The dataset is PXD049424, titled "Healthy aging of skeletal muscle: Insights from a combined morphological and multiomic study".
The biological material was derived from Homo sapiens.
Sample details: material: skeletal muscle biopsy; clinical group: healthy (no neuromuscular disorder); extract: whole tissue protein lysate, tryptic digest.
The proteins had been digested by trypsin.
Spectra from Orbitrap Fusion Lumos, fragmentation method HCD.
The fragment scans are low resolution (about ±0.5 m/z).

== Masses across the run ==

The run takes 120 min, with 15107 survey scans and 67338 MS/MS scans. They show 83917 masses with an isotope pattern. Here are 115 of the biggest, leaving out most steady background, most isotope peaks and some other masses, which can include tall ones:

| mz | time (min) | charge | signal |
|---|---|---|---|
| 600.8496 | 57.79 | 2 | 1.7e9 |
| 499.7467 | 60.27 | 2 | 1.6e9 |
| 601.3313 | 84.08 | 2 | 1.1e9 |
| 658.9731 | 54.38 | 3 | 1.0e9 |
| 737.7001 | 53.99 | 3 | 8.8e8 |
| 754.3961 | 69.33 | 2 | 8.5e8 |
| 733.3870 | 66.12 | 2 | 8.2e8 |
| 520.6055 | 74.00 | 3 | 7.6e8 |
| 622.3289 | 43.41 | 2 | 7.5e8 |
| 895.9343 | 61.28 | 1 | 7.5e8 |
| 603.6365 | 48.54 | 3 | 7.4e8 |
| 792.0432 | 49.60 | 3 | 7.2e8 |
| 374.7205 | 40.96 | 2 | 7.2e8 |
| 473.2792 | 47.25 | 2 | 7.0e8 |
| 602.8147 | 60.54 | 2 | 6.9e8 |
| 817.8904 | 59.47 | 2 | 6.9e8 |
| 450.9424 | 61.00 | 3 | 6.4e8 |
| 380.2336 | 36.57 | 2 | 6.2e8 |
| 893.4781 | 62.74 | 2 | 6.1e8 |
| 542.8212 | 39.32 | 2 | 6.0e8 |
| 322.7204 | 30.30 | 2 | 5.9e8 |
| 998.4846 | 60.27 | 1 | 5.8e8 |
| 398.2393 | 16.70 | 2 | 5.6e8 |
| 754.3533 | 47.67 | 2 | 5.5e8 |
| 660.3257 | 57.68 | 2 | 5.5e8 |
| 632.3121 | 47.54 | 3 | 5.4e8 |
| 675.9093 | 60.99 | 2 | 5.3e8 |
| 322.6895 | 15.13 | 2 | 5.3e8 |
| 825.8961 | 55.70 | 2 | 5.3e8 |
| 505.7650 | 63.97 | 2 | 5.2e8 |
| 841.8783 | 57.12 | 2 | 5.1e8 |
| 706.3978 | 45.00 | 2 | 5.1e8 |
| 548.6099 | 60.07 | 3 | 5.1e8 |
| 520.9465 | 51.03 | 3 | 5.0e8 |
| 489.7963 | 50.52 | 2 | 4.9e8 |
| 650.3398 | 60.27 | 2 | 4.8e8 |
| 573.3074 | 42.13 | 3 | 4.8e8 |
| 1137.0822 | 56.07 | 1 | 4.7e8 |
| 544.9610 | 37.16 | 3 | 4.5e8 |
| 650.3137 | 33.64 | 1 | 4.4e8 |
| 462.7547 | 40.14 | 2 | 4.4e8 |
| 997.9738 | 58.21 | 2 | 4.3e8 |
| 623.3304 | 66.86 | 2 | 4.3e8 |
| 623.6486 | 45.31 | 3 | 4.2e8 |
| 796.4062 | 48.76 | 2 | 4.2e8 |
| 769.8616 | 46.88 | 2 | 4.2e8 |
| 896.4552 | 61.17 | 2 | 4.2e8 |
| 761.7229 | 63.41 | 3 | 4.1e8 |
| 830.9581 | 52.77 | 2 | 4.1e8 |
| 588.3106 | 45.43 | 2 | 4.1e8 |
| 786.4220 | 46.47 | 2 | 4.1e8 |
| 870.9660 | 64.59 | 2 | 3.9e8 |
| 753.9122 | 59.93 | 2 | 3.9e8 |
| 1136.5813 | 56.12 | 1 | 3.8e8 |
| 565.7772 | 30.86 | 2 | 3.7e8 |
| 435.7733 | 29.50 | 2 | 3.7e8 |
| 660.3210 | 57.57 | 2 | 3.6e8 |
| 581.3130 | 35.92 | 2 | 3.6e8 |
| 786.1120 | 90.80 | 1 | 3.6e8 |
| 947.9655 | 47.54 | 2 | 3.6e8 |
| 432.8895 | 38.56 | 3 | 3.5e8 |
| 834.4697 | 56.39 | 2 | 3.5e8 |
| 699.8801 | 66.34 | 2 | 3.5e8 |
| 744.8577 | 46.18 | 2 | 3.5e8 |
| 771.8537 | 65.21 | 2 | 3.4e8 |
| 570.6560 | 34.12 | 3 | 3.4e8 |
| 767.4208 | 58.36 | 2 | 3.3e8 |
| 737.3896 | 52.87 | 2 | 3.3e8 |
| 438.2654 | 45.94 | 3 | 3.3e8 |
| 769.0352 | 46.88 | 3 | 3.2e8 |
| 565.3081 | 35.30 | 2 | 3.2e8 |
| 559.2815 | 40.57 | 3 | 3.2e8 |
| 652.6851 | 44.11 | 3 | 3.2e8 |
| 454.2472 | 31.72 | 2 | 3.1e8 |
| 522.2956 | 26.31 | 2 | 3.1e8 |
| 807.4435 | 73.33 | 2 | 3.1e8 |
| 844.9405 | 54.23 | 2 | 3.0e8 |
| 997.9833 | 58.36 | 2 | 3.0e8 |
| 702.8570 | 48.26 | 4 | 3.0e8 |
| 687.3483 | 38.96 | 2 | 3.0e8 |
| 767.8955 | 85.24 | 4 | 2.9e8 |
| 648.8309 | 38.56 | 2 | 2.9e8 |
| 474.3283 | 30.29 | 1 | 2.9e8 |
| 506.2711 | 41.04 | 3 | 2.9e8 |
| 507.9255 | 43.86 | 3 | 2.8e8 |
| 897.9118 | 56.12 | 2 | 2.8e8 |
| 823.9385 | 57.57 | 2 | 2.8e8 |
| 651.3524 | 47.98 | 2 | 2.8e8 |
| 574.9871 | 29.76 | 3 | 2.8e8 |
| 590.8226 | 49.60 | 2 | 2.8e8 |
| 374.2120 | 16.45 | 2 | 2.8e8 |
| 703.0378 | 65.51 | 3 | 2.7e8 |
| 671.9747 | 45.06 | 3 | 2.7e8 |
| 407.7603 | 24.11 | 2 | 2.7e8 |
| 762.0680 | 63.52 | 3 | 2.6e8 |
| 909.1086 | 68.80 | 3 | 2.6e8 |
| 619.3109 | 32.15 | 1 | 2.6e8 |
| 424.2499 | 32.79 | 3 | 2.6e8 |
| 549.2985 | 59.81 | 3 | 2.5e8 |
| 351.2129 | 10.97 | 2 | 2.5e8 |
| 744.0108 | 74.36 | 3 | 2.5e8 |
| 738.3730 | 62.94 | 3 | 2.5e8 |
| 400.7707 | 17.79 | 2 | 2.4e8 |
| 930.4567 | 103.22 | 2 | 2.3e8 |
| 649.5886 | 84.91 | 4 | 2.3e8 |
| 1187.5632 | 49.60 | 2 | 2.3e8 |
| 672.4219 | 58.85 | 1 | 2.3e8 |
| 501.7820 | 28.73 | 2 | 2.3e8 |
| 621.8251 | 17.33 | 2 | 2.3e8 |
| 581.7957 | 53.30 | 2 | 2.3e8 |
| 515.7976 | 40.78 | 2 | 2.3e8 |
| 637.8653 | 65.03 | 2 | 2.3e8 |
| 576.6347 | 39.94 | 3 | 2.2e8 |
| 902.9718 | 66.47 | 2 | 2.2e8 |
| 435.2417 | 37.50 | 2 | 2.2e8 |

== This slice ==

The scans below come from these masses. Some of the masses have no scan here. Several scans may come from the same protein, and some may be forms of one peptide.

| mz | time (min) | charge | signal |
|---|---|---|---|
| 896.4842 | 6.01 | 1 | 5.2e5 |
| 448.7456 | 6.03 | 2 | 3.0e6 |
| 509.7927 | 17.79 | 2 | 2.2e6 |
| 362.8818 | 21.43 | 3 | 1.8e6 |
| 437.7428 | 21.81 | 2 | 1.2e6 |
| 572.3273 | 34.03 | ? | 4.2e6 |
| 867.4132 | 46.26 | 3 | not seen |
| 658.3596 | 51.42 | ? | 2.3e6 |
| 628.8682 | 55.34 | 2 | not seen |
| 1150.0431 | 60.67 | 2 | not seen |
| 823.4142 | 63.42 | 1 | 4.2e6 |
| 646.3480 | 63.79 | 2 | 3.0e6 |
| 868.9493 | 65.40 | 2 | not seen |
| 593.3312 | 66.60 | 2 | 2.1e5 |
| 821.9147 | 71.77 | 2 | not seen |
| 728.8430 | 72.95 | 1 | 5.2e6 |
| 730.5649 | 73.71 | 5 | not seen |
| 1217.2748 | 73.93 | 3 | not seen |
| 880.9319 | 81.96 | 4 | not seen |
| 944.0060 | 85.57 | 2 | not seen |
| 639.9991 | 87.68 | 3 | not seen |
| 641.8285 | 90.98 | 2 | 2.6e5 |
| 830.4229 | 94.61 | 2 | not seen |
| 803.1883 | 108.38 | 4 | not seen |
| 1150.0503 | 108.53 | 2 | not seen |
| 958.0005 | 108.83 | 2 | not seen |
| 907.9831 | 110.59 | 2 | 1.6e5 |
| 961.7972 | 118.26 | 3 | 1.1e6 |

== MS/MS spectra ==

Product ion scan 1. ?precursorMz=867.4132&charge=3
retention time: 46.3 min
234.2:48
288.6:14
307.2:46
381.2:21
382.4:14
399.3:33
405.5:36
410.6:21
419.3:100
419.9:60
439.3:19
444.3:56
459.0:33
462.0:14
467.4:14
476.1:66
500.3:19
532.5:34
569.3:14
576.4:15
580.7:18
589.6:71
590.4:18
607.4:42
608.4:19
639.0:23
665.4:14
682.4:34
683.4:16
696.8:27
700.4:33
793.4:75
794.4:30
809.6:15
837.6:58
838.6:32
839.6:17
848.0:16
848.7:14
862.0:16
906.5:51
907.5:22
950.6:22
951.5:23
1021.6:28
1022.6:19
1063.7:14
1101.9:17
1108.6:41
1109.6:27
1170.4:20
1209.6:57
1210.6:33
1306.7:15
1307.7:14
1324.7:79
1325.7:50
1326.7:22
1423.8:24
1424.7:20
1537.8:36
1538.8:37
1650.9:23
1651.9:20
ID: NFHTSIHILNVDTSDIGEYHC[+57.0215]K (prob. 99%)
Matched peaks: 307.2 = y2 | 444.3 = y3 | 607.4 = y4 | 793.4 = y6 | 906.5 = y7 | 1021.6 = y8 | 1108.6 = y9 | 1209.6 = y10 | 1324.7 = y11 | 1423.8 = y12 | 1537.8 = y13 | 1650.9 = y14 | 1101.9 = y19^2+ | 1170.4 = y20^2+ | 399.3 = b3 | 500.3 = b4 | 700.4 = b6 | 837.6 = b7 | 419.3 = b7^2+ | 950.6 = b8 | 476.1 = b8^2+ | 1063.7 = b9 | 532.5 = b9^2+ | 589.6 = b10^2+ | 639.0 = b11^2+ | 696.8 = b12^2+ | 848.0 = b15^2+ | 1306.7 = y11-18 | 381.2 = b3-18 | 569.3 = b5-18 | 682.4 = b6-18 | 234.2 = a2 | 608.4 = y4 13C | 794.4 = y6 13C | 838.6 = b7 13C | 907.5 = y7 13C | 1022.6 = y8 13C | 1109.6 = y9 13C | 1210.6 = y10 13C | 1307.7 = y11-18 13C | 1325.7 = y11 13C | 1424.7 = y12 13C | 1538.8 = y13 13C | 1651.9 = y14 13C

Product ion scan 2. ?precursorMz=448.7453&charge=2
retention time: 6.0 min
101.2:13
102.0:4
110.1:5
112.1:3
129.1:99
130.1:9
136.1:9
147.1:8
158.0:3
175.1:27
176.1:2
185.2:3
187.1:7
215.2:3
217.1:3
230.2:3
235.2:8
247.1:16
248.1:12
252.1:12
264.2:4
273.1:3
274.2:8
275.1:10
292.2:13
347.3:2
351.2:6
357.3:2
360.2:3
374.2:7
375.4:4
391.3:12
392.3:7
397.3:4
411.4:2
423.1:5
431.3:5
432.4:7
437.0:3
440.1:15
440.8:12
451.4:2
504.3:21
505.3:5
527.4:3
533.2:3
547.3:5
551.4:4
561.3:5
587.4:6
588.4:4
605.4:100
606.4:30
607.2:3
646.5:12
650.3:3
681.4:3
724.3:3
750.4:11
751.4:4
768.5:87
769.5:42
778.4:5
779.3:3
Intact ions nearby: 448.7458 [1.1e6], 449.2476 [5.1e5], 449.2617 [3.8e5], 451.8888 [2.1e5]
ID: KYTLTDR (prob. 99%)
Matched peaks: 175.1 = y1 | 391.3 = y3 | 504.3 = y4 | 605.4 = y5 | 768.5 = y6 | 292.2 = b2 | 374.2 = y3-17 | 587.4 = y5-18 | 750.4 = y6-18 | 274.2 = b2-18 | 275.1 = b2-17 | 101.2 = a1 | 264.2 = a2 | 440.1 = precursor-18^2+ | 136.1 = imm(Y) | 505.3 = y4 13C | 606.4 = y5 13C | 769.5 = y6 13C

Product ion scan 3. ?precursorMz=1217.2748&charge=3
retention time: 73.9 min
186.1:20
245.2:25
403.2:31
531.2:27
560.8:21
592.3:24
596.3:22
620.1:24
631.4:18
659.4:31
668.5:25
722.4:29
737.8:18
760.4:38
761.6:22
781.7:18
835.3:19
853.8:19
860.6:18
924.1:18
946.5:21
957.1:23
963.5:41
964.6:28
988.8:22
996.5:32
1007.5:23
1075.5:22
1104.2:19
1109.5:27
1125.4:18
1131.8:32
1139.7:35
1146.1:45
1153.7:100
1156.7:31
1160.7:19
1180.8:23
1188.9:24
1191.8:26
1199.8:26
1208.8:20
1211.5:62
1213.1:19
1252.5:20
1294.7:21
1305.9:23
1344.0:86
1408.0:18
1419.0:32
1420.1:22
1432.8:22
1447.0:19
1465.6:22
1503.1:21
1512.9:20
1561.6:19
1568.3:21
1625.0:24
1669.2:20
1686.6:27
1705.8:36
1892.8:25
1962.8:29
ID: KSPFFDIKPVSIDVIAGESADFEC[+57.0215]HVTGAQPMR isolated at M+1 (prob. 99%)
Matched peaks: 403.2 = y3 | 531.2 = y4 | 659.4 = y6 | 760.4 = y7 | 996.5 = y9 | 1156.7 = y10 | 1432.8 = y12 | 1705.8 = y15 | 631.4 = y17^3+ | 1962.8 = y18 | 1344.0 = y25^2+ | 1408.0 = y26^2+ | 1669.2 = y30^2+ | 722.4 = b6 | 835.3 = b7 | 963.5 = b8 | 737.8 = b13^2+ | 1512.9 = y28-18^2+ | 946.5 = y17^2+ or b8-17 | 1007.5 = b19-17^2+ or b19-18^2+ | 1109.5 = b21^2+ or b31-18^3+ | 964.6 = b8 13C

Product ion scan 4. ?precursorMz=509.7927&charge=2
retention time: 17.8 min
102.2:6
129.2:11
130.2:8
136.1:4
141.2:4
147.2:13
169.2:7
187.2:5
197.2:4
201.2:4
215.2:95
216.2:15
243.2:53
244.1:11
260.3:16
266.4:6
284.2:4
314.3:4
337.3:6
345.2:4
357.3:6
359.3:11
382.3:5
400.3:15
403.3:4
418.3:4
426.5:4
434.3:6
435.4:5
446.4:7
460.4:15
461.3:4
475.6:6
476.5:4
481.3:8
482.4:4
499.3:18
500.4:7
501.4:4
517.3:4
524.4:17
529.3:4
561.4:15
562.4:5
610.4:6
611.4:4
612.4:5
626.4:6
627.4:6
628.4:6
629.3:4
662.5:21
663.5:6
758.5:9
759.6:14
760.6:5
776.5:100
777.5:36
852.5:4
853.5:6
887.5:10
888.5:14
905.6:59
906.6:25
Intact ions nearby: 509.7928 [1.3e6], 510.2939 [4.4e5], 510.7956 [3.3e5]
ID: IENTTTVLK (prob. 99%)
Matched peaks: 147.2 = y1 | 260.3 = y2 | 359.3 = y3 | 460.4 = y4 | 561.4 = y5 | 662.5 = y6 | 776.5 = y7 | 905.6 = y8 | 243.2 = b2 | 357.3 = b3 | 129.2 = y1-18 | 758.5 = y7-18 | 887.5 = y8-18 | 888.5 = y8-17 | 215.2 = a2 | 759.6 = b7 or y7-17 | 461.3 = y4 13C | 562.4 = y5 13C | 663.5 = y6 13C | 777.5 = y7 13C | 906.6 = y8 13C

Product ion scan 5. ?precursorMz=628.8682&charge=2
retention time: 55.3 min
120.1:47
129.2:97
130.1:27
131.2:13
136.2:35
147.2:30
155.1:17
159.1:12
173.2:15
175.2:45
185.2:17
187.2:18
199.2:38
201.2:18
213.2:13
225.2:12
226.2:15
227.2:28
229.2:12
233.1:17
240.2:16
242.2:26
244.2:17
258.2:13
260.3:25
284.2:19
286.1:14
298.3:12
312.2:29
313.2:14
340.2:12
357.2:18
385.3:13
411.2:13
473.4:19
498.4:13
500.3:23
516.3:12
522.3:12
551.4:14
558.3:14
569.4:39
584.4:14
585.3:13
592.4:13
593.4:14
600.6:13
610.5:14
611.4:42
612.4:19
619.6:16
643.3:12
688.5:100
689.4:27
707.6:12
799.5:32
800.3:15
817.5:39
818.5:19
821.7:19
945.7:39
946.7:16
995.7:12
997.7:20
ID: [+27.9949]-VALKEPPSFIK (prob. 80%)
Matched peaks: 147.2 = y1 | 260.3 = y2 | 688.5 = y6 | 817.5 = y7 | 945.7 = y8 | 473.4 = y8^2+ | 199.2 = b2 | 312.2 = b3 | 569.4 = b5 | 997.7 = b9 | 129.2 = y1-18 | 242.2 = y2-18 | 551.4 = b5-18 | 284.2 = a3 | 120.1 = imm(F) | 689.4 = y6 13C | 818.5 = y7 13C | 946.7 = y8 13C

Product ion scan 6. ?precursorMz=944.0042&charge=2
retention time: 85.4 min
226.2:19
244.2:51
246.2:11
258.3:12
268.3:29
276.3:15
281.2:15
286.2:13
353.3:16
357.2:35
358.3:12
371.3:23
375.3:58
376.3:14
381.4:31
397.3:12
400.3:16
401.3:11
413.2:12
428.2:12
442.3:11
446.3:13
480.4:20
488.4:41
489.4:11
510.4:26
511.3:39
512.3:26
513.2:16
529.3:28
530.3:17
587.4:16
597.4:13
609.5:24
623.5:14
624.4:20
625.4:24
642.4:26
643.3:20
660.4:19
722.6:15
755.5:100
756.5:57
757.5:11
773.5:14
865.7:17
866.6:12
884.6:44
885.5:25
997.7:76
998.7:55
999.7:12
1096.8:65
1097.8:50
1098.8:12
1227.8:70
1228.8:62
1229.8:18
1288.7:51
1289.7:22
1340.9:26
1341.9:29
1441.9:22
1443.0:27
ID: ENMATLMVLEPAVIVEK (prob. 99%)
Matched peaks: 276.3 = y2 | 375.3 = y3 | 488.4 = y4 | 587.4 = y5 | 755.5 = y7 | 884.6 = y8 | 997.7 = y9 | 1096.8 = y10 | 1227.8 = y11 | 1340.9 = y12 | 1441.9 = y13 | 244.2 = b2 | 446.3 = b4 | 660.4 = b6 | 258.3 = y2-18 | 226.2 = b2-18 | 357.2 = b3-18 | 428.2 = b4-18 | 529.3 = b5-18 | 642.4 = b6-18 | 773.5 = b7-18 | 358.3 = b3-18 13C | 376.3 = y3 13C | 489.4 = y4 13C | 756.5 = y7 13C | 885.5 = y8 13C | 998.7 = y9 13C | 1097.8 = y10 13C | 1228.8 = y11 13C

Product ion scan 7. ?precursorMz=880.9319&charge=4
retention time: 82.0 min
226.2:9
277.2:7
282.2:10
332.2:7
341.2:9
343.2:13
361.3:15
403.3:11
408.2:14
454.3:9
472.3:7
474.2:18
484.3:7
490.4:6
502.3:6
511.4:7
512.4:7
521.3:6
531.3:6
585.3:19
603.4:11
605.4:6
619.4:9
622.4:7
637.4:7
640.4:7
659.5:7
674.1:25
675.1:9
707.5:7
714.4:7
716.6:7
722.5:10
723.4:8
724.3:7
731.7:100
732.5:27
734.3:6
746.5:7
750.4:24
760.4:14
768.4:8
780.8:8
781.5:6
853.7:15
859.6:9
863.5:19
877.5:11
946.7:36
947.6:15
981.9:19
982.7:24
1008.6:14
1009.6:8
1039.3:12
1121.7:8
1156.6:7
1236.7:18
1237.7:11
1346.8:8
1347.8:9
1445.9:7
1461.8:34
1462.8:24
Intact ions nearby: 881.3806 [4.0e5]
ID: SPFFDIKPVSIDVIAGESADFEC[+57.0215]HVTGAQPMR (prob. 90%)
Matched peaks: 403.3 = y3 | 531.3 = y4 | 659.5 = y6 | 760.4 = y7 | 859.6 = y8 | 1156.6 = y10 | 946.7 = y17^2+ | 981.9 = y18^2+ | 332.2 = b3 | 707.5 = b6 | 1346.8 = b12 | 674.1 = b12^2+ | 1445.9 = b13 | 585.3 = y5-17 | 1236.7 = y23-18^2+ | 1347.8 = b12 13C

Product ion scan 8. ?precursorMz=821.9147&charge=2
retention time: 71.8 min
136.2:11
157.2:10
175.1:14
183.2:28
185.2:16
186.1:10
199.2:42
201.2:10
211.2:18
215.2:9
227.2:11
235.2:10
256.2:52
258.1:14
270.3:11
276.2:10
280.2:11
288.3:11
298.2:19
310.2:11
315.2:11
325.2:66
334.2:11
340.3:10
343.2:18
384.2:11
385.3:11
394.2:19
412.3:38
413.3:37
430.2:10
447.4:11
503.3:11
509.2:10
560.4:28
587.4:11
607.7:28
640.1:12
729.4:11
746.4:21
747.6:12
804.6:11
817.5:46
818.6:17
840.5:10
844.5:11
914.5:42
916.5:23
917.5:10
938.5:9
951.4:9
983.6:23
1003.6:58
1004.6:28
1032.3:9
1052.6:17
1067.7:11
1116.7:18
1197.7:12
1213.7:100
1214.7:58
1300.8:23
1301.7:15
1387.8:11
ID: [+27.9949]-VAGSSPISVAWFHEK (prob. 90%)
Matched peaks: 276.2 = y2 | 560.4 = y4 | 746.4 = y5 | 817.5 = y6 | 916.5 = y7 | 1003.6 = y8 | 1116.7 = y9 | 1213.7 = y10 | 607.7 = y10^2+ | 1300.8 = y11 | 1387.8 = y12 | 199.2 = b2 | 256.2 = b3 | 343.2 = b4 | 430.2 = b5 | 729.4 = y5-17 | 325.2 = b4-18 | 412.3 = b5-18 | 509.2 = b6-18 | 315.2 = a4 | 747.6 = y5 13C | 818.6 = y6 13C | 917.5 = y7 13C | 1004.6 = y8 13C | 1214.7 = y10 13C | 1301.7 = y11 13C

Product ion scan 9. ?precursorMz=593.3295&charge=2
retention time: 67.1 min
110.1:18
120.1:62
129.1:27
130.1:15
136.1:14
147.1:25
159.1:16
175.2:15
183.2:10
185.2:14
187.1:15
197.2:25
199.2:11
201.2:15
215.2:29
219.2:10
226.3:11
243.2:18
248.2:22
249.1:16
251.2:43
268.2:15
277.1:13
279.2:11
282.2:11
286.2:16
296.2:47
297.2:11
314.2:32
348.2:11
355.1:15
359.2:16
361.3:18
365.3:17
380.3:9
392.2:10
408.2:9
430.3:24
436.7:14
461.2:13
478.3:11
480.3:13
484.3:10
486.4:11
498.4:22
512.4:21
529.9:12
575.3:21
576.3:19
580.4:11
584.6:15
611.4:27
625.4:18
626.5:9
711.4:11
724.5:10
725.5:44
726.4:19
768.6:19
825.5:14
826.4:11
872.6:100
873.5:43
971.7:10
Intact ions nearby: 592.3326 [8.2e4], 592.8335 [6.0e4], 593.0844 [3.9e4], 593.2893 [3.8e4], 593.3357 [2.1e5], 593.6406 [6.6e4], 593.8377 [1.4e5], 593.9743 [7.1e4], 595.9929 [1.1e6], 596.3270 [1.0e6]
ID: [+27.9949]-VSVFNLHITK (prob. 90%)
Matched peaks: 147.1 = y1 | 248.2 = y2 | 361.3 = y3 | 498.4 = y4 | 611.4 = y5 | 725.5 = y6 | 872.6 = y7 | 971.7 = y8 | 486.4 = y8^2+ | 529.9 = y9^2+ | 215.2 = b2 | 314.2 = b3 | 461.2 = b4 | 575.3 = b5 | 825.5 = b7 | 129.1 = y1-18 | 480.3 = y4-18 | 197.2 = b2-18 | 296.2 = b3-18 | 187.1 = a2 | 286.2 = a3 | 584.6 = precursor-18^2+ | 110.1 = imm(H) | 120.1 = imm(F) | 726.4 = y6 13C | 873.5 = y7 13C

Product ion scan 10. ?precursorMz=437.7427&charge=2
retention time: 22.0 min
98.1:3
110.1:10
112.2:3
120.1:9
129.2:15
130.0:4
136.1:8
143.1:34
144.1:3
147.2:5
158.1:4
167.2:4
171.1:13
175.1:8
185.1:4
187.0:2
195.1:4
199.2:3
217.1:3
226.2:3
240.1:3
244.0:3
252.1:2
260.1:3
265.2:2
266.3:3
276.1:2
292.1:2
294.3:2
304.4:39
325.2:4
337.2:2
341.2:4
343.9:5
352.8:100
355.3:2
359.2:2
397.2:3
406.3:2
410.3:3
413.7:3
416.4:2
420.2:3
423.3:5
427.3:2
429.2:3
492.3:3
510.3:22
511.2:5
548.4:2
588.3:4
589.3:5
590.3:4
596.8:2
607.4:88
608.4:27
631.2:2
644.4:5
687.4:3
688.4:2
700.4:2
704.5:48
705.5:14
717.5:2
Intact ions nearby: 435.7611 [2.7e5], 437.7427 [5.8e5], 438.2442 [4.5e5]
ID: AVPPSFTR (prob. 99%)
Matched peaks: 175.1 = y1 | 276.1 = y2 | 423.3 = y3 | 510.3 = y4 | 607.4 = y5 | 304.4 = y5^2+ | 704.5 = y6 | 352.8 = y6^2+ | 171.1 = b2 | 700.4 = b7 | 158.1 = y1-17 | 492.3 = y4-18 | 589.3 = y5-18 | 687.4 = y6-17 | 143.1 = a2 | 240.1 = a3 | 120.1 = imm(F) | 511.2 = y4 13C | 608.4 = y5 13C | 705.5 = y6 13C

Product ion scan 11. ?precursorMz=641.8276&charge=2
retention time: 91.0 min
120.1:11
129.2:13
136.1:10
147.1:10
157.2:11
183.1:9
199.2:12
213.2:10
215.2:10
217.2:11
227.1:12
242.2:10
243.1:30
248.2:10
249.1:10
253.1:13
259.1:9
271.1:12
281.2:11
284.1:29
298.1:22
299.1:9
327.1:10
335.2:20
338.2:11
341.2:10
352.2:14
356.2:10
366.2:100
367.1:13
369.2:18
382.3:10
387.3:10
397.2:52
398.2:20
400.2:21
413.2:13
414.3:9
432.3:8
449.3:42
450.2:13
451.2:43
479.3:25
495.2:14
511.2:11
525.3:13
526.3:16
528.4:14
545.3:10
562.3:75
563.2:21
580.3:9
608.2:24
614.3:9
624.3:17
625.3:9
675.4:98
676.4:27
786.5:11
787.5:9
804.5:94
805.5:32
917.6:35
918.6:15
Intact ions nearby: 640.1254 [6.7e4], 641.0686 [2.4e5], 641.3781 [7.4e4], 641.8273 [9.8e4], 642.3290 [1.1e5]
ID: TC[+47.9847]ILEILNSTK (prob. 90%)
Matched peaks: 147.1 = y1 | 248.2 = y2 | 335.2 = y3 | 449.3 = y4 | 562.3 = y5 | 675.4 = y6 | 804.5 = y7 | 917.6 = y8 | 253.1 = b2 | 366.2 = b3 | 479.3 = b4 | 608.2 = b5 | 129.2 = y1-18 | 432.3 = y4-17 | 545.3 = y5-17 | 786.5 = y7-18 | 338.2 = a3 | 451.2 = a4 | 367.1 = b3 13C | 450.2 = y4 13C | 563.2 = y5 13C | 676.4 = y6 13C | 805.5 = y7 13C | 918.6 = y8 13C

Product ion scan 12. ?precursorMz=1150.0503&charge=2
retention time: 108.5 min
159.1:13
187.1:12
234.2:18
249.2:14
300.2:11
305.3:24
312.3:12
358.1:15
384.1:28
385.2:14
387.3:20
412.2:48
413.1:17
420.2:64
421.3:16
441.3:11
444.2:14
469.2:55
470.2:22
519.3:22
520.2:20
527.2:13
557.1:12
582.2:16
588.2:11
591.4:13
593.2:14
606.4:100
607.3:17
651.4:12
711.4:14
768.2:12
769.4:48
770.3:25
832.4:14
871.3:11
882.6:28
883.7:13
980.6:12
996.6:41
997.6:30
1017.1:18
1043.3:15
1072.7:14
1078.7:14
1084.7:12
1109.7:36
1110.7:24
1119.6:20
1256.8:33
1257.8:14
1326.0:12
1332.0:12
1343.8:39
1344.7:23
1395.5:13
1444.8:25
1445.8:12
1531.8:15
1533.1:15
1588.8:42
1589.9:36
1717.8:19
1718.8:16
ID: C[+47.9847]FIGLEGSTSFLNLYSVDASK (prob. 85%)
Matched peaks: 234.2 = y2 | 305.3 = y3 | 420.2 = y4 | 519.3 = y5 | 606.4 = y6 | 769.4 = y7 | 882.6 = y8 | 996.6 = y9 | 1109.7 = y10 | 1256.8 = y11 | 1343.8 = y12 | 1444.8 = y13 | 1531.8 = y14 | 1588.8 = y15 | 1717.8 = y16 | 412.2 = b3 | 469.2 = b4 | 582.2 = b5 | 711.4 = b6 | 768.2 = b7 | 441.3 = a4 | 413.1 = b3 13C | 421.3 = y4 13C | 470.2 = b4 13C | 607.3 = y6 13C | 770.3 = y7 13C | 883.7 = y8 13C | 997.6 = y9 13C | 1110.7 = y10 13C | 1257.8 = y11 13C | 1344.7 = y12 13C | 1445.8 = y13 13C | 1589.9 = y15 13C | 1718.8 = y16 13C

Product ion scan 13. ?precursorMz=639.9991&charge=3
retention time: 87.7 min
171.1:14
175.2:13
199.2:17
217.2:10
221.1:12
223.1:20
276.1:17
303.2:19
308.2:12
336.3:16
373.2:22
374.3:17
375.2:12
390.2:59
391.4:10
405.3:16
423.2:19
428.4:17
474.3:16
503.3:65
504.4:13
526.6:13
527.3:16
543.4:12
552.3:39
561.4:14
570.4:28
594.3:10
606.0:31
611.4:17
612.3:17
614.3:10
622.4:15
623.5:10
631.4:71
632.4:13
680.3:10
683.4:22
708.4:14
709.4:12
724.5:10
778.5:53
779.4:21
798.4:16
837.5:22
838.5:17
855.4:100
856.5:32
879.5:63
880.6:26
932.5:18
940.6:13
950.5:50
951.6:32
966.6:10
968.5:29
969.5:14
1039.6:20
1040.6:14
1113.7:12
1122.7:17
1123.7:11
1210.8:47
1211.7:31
ID: [+27.9949]-HGISFIDGLATFQISGAR (prob. 65%) / HGIS[+27.9949]FIDGLATFQISGAR (prob. 5%)
The peaks do not settle the modification site.
Matched peaks (first sequence): 175.2 = y1 | 303.2 = y3 | 390.2 = y4 | 503.3 = y5 | 631.4 = y6 | 778.5 = y7 | 879.5 = y8 | 950.5 = y9 | 223.1 = b2 | 336.3 = b3 | 423.2 = b4 | 683.4 = b6 | 798.4 = b7 | 855.4 = b8 | 428.4 = b8^2+ | 968.5 = b9 | 1039.6 = b10 | 708.4 = b13^2+ | 373.2 = y4-17 | 614.3 = y6-17 | 932.5 = y9-18 | 405.3 = b4-18 | 1122.7 = b11-18 | 308.2 = a3 | 391.4 = y4 13C | 504.4 = y5 13C | 632.4 = y6 13C | 779.4 = y7 13C | 856.5 = b8 13C | 880.6 = y8 13C | 951.6 = y9 13C | 969.5 = b9 13C | 1040.6 = b10 13C | 1123.7 = b11-18 13C

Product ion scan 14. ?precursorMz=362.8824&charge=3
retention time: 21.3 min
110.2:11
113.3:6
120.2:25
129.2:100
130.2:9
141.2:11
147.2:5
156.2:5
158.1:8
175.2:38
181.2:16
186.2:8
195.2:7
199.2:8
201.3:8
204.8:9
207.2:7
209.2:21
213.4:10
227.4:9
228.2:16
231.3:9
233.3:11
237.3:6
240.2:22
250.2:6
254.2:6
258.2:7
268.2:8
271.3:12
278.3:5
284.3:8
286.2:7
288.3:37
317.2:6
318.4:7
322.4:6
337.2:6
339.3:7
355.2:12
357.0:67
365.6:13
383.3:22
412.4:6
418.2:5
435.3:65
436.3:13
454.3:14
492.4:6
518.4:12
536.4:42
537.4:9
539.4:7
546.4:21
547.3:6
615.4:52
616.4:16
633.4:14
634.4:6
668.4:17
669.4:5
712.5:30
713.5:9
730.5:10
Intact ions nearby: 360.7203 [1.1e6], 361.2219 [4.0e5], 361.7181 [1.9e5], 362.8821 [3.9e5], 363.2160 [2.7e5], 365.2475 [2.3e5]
ID: VKEPPTFIR (prob. 99%)
Matched peaks: 175.2 = y1 | 288.3 = y2 | 435.3 = y3 | 536.4 = y4 | 633.4 = y5 | 317.2 = y5^2+ | 730.5 = y6 | 228.2 = b2 | 454.3 = b4 | 158.1 = y1-17 | 271.3 = y2-17 | 518.4 = y4-18 | 712.5 = y6-18 | 339.3 = b3-18 | 357.0 = precursor-18^3+ | 120.2 = imm(F) | 436.3 = y3 13C | 537.4 = y4 13C | 713.5 = y6-18 13C

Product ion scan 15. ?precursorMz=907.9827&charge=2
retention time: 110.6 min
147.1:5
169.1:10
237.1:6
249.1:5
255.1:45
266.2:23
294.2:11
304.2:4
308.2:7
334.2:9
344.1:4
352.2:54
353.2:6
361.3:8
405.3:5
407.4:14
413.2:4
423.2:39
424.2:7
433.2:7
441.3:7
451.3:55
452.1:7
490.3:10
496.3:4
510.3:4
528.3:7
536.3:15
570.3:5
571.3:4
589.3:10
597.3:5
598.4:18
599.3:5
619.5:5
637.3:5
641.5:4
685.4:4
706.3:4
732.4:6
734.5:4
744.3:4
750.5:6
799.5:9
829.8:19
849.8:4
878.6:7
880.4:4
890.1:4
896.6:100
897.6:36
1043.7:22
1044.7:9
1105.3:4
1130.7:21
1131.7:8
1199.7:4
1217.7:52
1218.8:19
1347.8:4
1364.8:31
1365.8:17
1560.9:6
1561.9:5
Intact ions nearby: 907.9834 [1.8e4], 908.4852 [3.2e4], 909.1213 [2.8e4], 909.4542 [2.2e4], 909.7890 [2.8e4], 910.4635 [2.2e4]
ID: [+27.9949]-EPPVFSSFPPIVETLK (prob. 90%)
Matched peaks: 147.1 = y1 | 361.3 = y3 | 490.3 = y4 | 589.3 = y5 | 799.5 = y7 | 896.6 = y8 | 1043.7 = y9 | 1130.7 = y10 | 1217.7 = y11 | 1364.8 = y12 | 732.4 = y13^2+ | 1560.9 = y14 | 829.8 = y15^2+ | 255.1 = b2 | 352.2 = b3 | 451.3 = b4 | 598.4 = b5 | 878.6 = y8-18 | 1199.7 = y11-18 | 1347.8 = y12-17 | 237.1 = b2-18 | 334.2 = b3-18 | 433.2 = b4-18 | 423.2 = a4 | 570.3 = a5 | 353.2 = b3 13C | 452.1 = b4 13C | 599.3 = b5 13C | 897.6 = y8 13C | 1044.7 = y9 13C | 1131.7 = y10 13C | 1218.8 = y11 13C | 1365.8 = y12 13C | 1561.9 = y14 13C

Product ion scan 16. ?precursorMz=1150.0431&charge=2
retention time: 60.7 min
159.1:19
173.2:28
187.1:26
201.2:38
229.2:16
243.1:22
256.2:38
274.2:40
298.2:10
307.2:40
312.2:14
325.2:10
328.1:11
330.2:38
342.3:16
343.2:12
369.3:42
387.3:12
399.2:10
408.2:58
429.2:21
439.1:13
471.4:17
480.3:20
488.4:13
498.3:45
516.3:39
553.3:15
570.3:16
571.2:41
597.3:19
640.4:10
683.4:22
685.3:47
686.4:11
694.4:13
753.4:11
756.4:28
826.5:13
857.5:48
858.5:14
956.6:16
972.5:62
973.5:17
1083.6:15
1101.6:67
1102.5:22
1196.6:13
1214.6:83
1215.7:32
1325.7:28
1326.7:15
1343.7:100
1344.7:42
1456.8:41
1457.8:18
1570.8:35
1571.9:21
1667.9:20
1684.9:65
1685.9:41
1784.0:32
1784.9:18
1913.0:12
ID: SVSLEVNNLELEDTANYTC[+57.0215]K (prob. 99%)
Matched peaks: 307.2 = y2 | 408.2 = y3 | 571.2 = y4 | 685.3 = y5 | 756.4 = y6 | 857.5 = y7 | 972.5 = y8 | 1101.6 = y9 | 1214.6 = y10 | 1343.7 = y11 | 1456.8 = y12 | 1570.8 = y13 | 1684.9 = y14 | 1784.0 = y15 | 1913.0 = y16 | 187.1 = b2 | 274.2 = b3 | 387.3 = b4 | 516.3 = b5 | 956.6 = b9 | 553.3 = y4-18 | 1083.6 = y9-18 | 1196.6 = y10-18 | 1325.7 = y11-18 | 1667.9 = y14-17 | 256.2 = b3-18 | 369.3 = b4-18 | 498.3 = b5-18 | 597.3 = b6-18 | 826.5 = b8-17 | 159.1 = a2 | 488.4 = a5 | 686.4 = y5 13C | 858.5 = y7 13C | 973.5 = y8 13C | 1102.5 = y9 13C | 1215.7 = y10 13C | 1326.7 = y11-18 13C | 1344.7 = y11 13C | 1457.8 = y12 13C | 1571.9 = y13 13C | 1685.9 = y14 13C | 1784.9 = y15 13C

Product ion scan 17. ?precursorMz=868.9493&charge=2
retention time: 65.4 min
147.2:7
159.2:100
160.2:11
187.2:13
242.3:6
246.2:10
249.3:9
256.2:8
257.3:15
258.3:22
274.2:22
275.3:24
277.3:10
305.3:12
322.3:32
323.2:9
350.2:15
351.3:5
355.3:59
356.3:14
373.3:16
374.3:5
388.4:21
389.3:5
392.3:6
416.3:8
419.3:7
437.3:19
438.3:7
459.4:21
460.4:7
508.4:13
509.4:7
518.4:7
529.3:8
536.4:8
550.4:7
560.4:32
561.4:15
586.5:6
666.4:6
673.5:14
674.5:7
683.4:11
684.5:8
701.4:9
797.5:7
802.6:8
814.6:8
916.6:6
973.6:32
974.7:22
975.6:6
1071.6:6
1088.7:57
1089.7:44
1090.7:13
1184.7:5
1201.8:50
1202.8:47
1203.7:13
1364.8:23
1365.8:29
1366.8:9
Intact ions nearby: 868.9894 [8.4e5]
ID: VSWYLDGNEITAIQK (prob. 99%)
Matched peaks: 147.2 = y1 | 275.3 = y2 | 388.4 = y3 | 459.4 = y4 | 560.4 = y5 | 673.5 = y6 | 802.6 = y7 | 916.6 = y8 | 973.6 = y9 | 1088.7 = y10 | 1201.8 = y11 | 1364.8 = y12 | 187.2 = b2 | 373.3 = b3 | 536.4 = b4 | 257.3 = y2-18 | 258.3 = y2-17 | 1071.6 = y10-17 | 1184.7 = y11-17 | 355.3 = b3-18 | 518.4 = b4-18 | 508.4 = a4 | 356.3 = b3-18 13C | 374.3 = b3 13C | 389.3 = y3 13C | 460.4 = y4 13C | 561.4 = y5 13C | 674.5 = y6 13C | 974.7 = y9 13C | 1089.7 = y10 13C | 1202.8 = y11 13C

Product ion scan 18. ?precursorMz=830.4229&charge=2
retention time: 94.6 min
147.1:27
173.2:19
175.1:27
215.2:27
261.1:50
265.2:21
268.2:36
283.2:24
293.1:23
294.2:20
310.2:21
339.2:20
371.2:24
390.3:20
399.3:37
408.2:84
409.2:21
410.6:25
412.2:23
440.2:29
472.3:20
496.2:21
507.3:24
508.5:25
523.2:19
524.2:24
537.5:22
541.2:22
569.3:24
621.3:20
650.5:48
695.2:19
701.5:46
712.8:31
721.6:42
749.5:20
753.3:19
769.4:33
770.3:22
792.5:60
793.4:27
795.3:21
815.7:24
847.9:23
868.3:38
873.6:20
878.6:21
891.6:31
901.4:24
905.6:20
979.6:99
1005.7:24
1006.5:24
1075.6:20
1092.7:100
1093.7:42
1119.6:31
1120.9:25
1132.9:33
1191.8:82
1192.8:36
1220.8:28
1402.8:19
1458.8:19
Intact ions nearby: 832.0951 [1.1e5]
ID: [+27.9949]-TYFTNNVATLVFNK (prob. 85%)
Matched peaks: 147.1 = y1 | 261.1 = y2 | 408.2 = y3 | 507.3 = y4 | 721.6 = y6 | 792.5 = y7 | 891.6 = y8 | 1005.7 = y9 | 1119.6 = y10 | 1220.8 = y11 | 293.1 = b2 | 440.2 = b3 | 541.2 = b4 | 769.4 = b6 | 868.3 = b7 | 390.3 = y3-18 | 873.6 = y8-18 | 523.2 = b4-18 | 524.2 = b4-17 | 265.2 = a2 | 412.2 = a3 | 409.2 = y3 13C | 793.4 = y7 13C

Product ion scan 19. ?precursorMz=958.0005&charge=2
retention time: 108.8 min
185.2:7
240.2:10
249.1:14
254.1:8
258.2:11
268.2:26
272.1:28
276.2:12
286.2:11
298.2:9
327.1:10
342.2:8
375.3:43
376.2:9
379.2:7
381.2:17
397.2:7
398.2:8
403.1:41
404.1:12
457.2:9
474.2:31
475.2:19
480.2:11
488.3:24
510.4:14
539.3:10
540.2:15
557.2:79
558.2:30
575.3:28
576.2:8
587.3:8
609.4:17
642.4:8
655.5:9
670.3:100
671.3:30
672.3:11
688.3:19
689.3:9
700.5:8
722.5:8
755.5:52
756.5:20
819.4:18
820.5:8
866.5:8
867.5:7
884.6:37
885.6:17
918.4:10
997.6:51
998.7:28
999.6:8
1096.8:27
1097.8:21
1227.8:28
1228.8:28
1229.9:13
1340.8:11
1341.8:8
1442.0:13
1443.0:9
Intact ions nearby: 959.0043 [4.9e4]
Relative to scan 6, the neutral mass is about 27.99 Da heavier. Recurring here: scan 6's y5, y7, y8, y9, y10, y11, y12 and y13. Shifted by that mass: that scan's b2 to 272.1, b4 to 474.2, b6 to 688.3.
ID: [+27.9949]-ENMATLMVLEPAVIVEK (prob. 90%)
Matched peaks: 276.2 = y2 | 375.3 = y3 | 488.3 = y4 | 587.3 = y5 | 755.5 = y7 | 884.6 = y8 | 997.6 = y9 | 1096.8 = y10 | 1227.8 = y11 | 1340.8 = y12 | 1442.0 = y13 | 272.1 = b2 | 403.1 = b3 | 474.2 = b4 | 575.3 = b5 | 688.3 = b6 | 819.4 = b7 | 918.4 = b8 | 258.2 = y2-18 | 866.5 = y8-18 | 254.1 = b2-18 | 457.2 = b4-17 | 557.2 = b5-18 | 670.3 = b6-18 | 376.2 = y3 13C | 404.1 = b3 13C | 558.2 = b5-18 13C | 576.2 = b5 13C | 671.3 = b6-18 13C | 689.3 = b6 13C | 756.5 = y7 13C | 820.5 = b7 13C | 885.6 = y8 13C | 998.7 = y9 13C | 1097.8 = y10 13C | 1341.8 = y12 13C | 1443.0 = y13 13C

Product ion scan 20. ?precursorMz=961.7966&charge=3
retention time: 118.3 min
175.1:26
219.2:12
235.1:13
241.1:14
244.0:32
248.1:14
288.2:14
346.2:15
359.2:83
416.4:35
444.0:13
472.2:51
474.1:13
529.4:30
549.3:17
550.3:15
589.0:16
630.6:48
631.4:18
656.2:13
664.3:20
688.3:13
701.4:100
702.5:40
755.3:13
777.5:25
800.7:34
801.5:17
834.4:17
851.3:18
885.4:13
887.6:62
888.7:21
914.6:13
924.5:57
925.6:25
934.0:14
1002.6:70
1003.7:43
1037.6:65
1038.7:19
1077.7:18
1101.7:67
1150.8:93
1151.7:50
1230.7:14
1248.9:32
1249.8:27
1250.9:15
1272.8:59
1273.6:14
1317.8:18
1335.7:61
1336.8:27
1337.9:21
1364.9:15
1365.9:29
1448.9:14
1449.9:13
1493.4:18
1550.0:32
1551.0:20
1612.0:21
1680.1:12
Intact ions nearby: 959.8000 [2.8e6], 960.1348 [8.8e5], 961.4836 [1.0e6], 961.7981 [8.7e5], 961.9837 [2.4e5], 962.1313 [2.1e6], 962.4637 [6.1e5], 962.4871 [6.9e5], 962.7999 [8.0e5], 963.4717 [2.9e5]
ID: DDQILDEDDNVYISFVDSVATLQIR (prob. 99%)
Matched peaks: 175.1 = y1 | 288.2 = y2 | 416.4 = y3 | 529.4 = y4 | 630.6 = y5 | 701.4 = y6 | 800.7 = y7 | 887.6 = y8 | 1002.6 = y9 | 1101.7 = y10 | 1248.9 = y11 | 1335.7 = y12 | 1448.9 = y13 | 1612.0 = y14 | 359.2 = b3 | 472.2 = b4 | 1272.8 = b11 | 1230.7 = y11-18 | 631.4 = y5 13C | 702.5 = y6 13C | 801.5 = y7 13C | 888.7 = y8 13C | 1003.7 = y9 13C | 1249.8 = y11 13C | 1273.6 = b11 13C | 1336.8 = y12 13C | 1449.9 = y13 13C

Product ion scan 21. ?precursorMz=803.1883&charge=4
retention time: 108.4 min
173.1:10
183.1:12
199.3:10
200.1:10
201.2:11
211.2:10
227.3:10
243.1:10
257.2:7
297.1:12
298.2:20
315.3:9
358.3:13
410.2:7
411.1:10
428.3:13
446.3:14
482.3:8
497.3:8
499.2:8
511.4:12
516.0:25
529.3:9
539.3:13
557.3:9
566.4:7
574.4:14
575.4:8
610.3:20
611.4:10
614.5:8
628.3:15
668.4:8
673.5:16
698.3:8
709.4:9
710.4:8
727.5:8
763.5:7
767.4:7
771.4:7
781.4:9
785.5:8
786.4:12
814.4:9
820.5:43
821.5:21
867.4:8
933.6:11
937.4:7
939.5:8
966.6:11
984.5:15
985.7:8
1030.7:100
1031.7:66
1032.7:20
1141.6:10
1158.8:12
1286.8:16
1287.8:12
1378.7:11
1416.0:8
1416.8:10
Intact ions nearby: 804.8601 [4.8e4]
ID: LNSLTVVAGEPAELQASIEGAQPIFVQWLK isolated at M+1 (prob. 98%)
Matched peaks: 446.3 = y3 | 574.4 = y4 | 673.5 = y5 | 820.5 = y6 | 933.6 = y7 | 1030.7 = y8 | 516.0 = y8^2+ | 1158.8 = y9 | 1286.8 = y11 | 1416.0 = y12 | 315.3 = b3 | 529.3 = b5 | 628.3 = b6 | 727.5 = b7 | 984.5 = b10 | 211.2 = b2-17 | 297.1 = b3-18 | 298.2 = b3-17 | 511.4 = b5-18 | 610.3 = b6-18 | 709.4 = b7-18 | 781.4 = b8-17 | 966.6 = b10-18 | 200.1 = a2 | 428.3 = b4 or y3-18 | 821.5 = y6 13C | 985.7 = b10 13C | 1031.7 = y8 13C | 1287.8 = y11 13C

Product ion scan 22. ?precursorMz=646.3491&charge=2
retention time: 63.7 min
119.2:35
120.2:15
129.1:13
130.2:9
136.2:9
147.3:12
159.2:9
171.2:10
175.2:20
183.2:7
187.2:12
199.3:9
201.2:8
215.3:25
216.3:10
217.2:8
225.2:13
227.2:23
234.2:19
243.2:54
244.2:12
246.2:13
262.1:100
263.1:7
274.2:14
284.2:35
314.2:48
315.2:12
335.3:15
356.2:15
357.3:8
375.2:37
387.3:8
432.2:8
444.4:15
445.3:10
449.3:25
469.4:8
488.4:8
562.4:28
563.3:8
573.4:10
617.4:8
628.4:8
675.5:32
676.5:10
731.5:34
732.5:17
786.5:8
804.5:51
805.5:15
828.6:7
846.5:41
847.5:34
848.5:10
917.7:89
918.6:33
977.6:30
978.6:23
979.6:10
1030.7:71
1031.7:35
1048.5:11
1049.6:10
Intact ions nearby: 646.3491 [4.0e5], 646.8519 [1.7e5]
Compared with scan 11, the neutral mass is about 9.04 Da heavier. Recurring here: scan 11's y1, y3, y4, y5, y6, y7 and y8. Moved by the same mass: scan 11's b2 to 262.1, b3 to 375.2, b4 to 488.4, b5 to 617.4.
ID: TC[+57.0215]ILEILNSTK (prob. 98%)
Matched peaks: 147.3 = y1 | 335.3 = y3 | 449.3 = y4 | 562.4 = y5 | 675.5 = y6 | 804.5 = y7 | 917.7 = y8 | 1030.7 = y9 | 262.1 = b2 | 375.2 = b3 | 488.4 = b4 | 617.4 = b5 | 129.1 = y1-18 | 432.2 = y4-17 | 786.5 = y7-18 | 234.2 = a2 | 563.3 = y5 13C | 676.5 = y6 13C | 805.5 = y7 13C | 918.6 = y8 13C | 1031.7 = y9 13C

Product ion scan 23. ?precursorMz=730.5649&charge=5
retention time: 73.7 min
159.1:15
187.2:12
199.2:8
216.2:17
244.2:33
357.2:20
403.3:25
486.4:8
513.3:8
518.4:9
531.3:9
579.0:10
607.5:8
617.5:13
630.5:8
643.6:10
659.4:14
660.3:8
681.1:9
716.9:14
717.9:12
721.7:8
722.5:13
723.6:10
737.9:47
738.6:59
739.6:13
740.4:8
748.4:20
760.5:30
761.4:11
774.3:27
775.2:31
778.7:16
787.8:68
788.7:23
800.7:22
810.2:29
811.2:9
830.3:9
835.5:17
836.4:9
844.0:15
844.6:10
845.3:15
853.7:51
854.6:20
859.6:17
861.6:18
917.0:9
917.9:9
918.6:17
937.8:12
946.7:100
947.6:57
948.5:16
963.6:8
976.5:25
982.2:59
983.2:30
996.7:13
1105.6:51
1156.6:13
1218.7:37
Against scan 7, the neutral mass is about 128.09 Da heavier. Shared peaks include scan 7's y3, y4, y6, y7, y8, y10, y17^2+ and y18^2+. Moved by the same mass, divided by the ion's charge: that scan's b6 to 835.5 (b7 here), b12^2+ to 737.9 (b13^2+ here).
ID: KSPFFDIKPVSIDVIAGESADFEC[+57.0215]HVTGAQPMR (prob. 99%)
Matched peaks: 403.3 = y3 | 531.3 = y4 | 659.4 = y6 | 760.5 = y7 | 859.6 = y8 | 996.7 = y9 | 1156.6 = y10 | 579.0 = y10^2+ | 643.6 = y11^2+ | 716.9 = y12^2+ | 810.2 = y14^2+ | 853.7 = y15^2+ | 917.9 = y16^2+ | 946.7 = y17^2+ | 982.2 = y18^2+ | 216.2 = b2 | 607.5 = b5 | 722.5 = b6 | 835.5 = b7 | 963.6 = b8 | 737.9 = b13^2+ | 787.8 = b14^2+ | 844.0 = b15^2+ | 513.3 = y4-18 | 199.2 = b2-17 | 761.4 = y7 13C | 836.4 = b7 13C

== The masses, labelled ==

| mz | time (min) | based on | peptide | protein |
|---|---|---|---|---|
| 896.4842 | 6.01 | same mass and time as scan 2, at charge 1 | KYTLTDR | TTN |
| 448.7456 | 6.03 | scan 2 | KYTLTDR | TTN |
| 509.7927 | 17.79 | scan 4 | IENTTTVLK | TTN |
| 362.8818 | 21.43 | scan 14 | VKEPPTFIR | TTN |
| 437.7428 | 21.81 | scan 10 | AVPPSFTR | TTN |
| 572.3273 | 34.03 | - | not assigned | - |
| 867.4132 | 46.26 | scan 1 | NFHTSIHILNVDTSDIGEYHC[+57.0215]K | TTN |
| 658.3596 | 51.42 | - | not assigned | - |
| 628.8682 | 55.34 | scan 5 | [+27.9949]-VALKEPPSFIK (uncertain) | TTN, if the peptide is right |
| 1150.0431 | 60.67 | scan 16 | SVSLEVNNLELEDTANYTC[+57.0215]K | TTN |
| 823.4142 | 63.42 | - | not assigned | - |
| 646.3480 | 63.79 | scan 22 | TC[+57.0215]ILEILNSTK | TTN |
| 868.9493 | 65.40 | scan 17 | VSWYLDGNEITAIQK | TTN |
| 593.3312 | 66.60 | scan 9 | [+27.9949]-VSVFNLHITK | TTN |
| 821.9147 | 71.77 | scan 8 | [+27.9949]-VAGSSPISVAWFHEK | TTN |
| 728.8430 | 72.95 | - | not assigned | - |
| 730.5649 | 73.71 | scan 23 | KSPFFDIKPVSIDVIAGESADFEC[+57.0215]HVTGAQPMR | TTN |
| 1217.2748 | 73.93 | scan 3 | KSPFFDIKPVSIDVIAGESADFEC[+57.0215]HVTGAQPMR isolated at M+1 | TTN |
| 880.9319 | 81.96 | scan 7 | SPFFDIKPVSIDVIAGESADFEC[+57.0215]HVTGAQPMR | TTN |
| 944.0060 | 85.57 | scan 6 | ENMATLMVLEPAVIVEK | TTN |
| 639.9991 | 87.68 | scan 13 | [+27.9949]-HGISFIDGLATFQISGAR (uncertain) | TTN, if the peptide is right |
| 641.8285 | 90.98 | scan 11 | TC[+47.9847]ILEILNSTK | TTN |
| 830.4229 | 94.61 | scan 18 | [+27.9949]-TYFTNNVATLVFNK | TTN |
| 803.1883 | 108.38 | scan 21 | LNSLTVVAGEPAELQASIEGAQPIFVQWLK isolated at M+1 | TTN |
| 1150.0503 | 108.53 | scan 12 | C[+47.9847]FIGLEGSTSFLNLYSVDASK | TTN |
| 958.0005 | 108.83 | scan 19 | [+27.9949]-ENMATLMVLEPAVIVEK | TTN |
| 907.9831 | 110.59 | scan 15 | [+27.9949]-EPPVFSSFPPIVETLK | TTN |
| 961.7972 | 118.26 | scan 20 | DDQILDEDDNVYISFVDSVATLQIR | TTN |

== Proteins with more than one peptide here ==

- Scans 1, 2, 3, 4, 6, 7, 8, 9, 10, 11, 12, 14, 15, 16, 17, 18, 19, 20, 21, 22 and 23: 18 peptides of Titin (TTN, Q8WZ42). These scans cover residues 5820-5834, 5878-5886, 5927-5943, 5981-5989, 6011-6035, 6218-6237, 6303-6323, 6442-6457, 6496-6517, 6543-6572, 6620-6636, 6724-6731, 6750-6764, 6967-6977, 7054-7067 and 7196-7228 of its 34350 residues. Scans 5 and 13 may belong here too.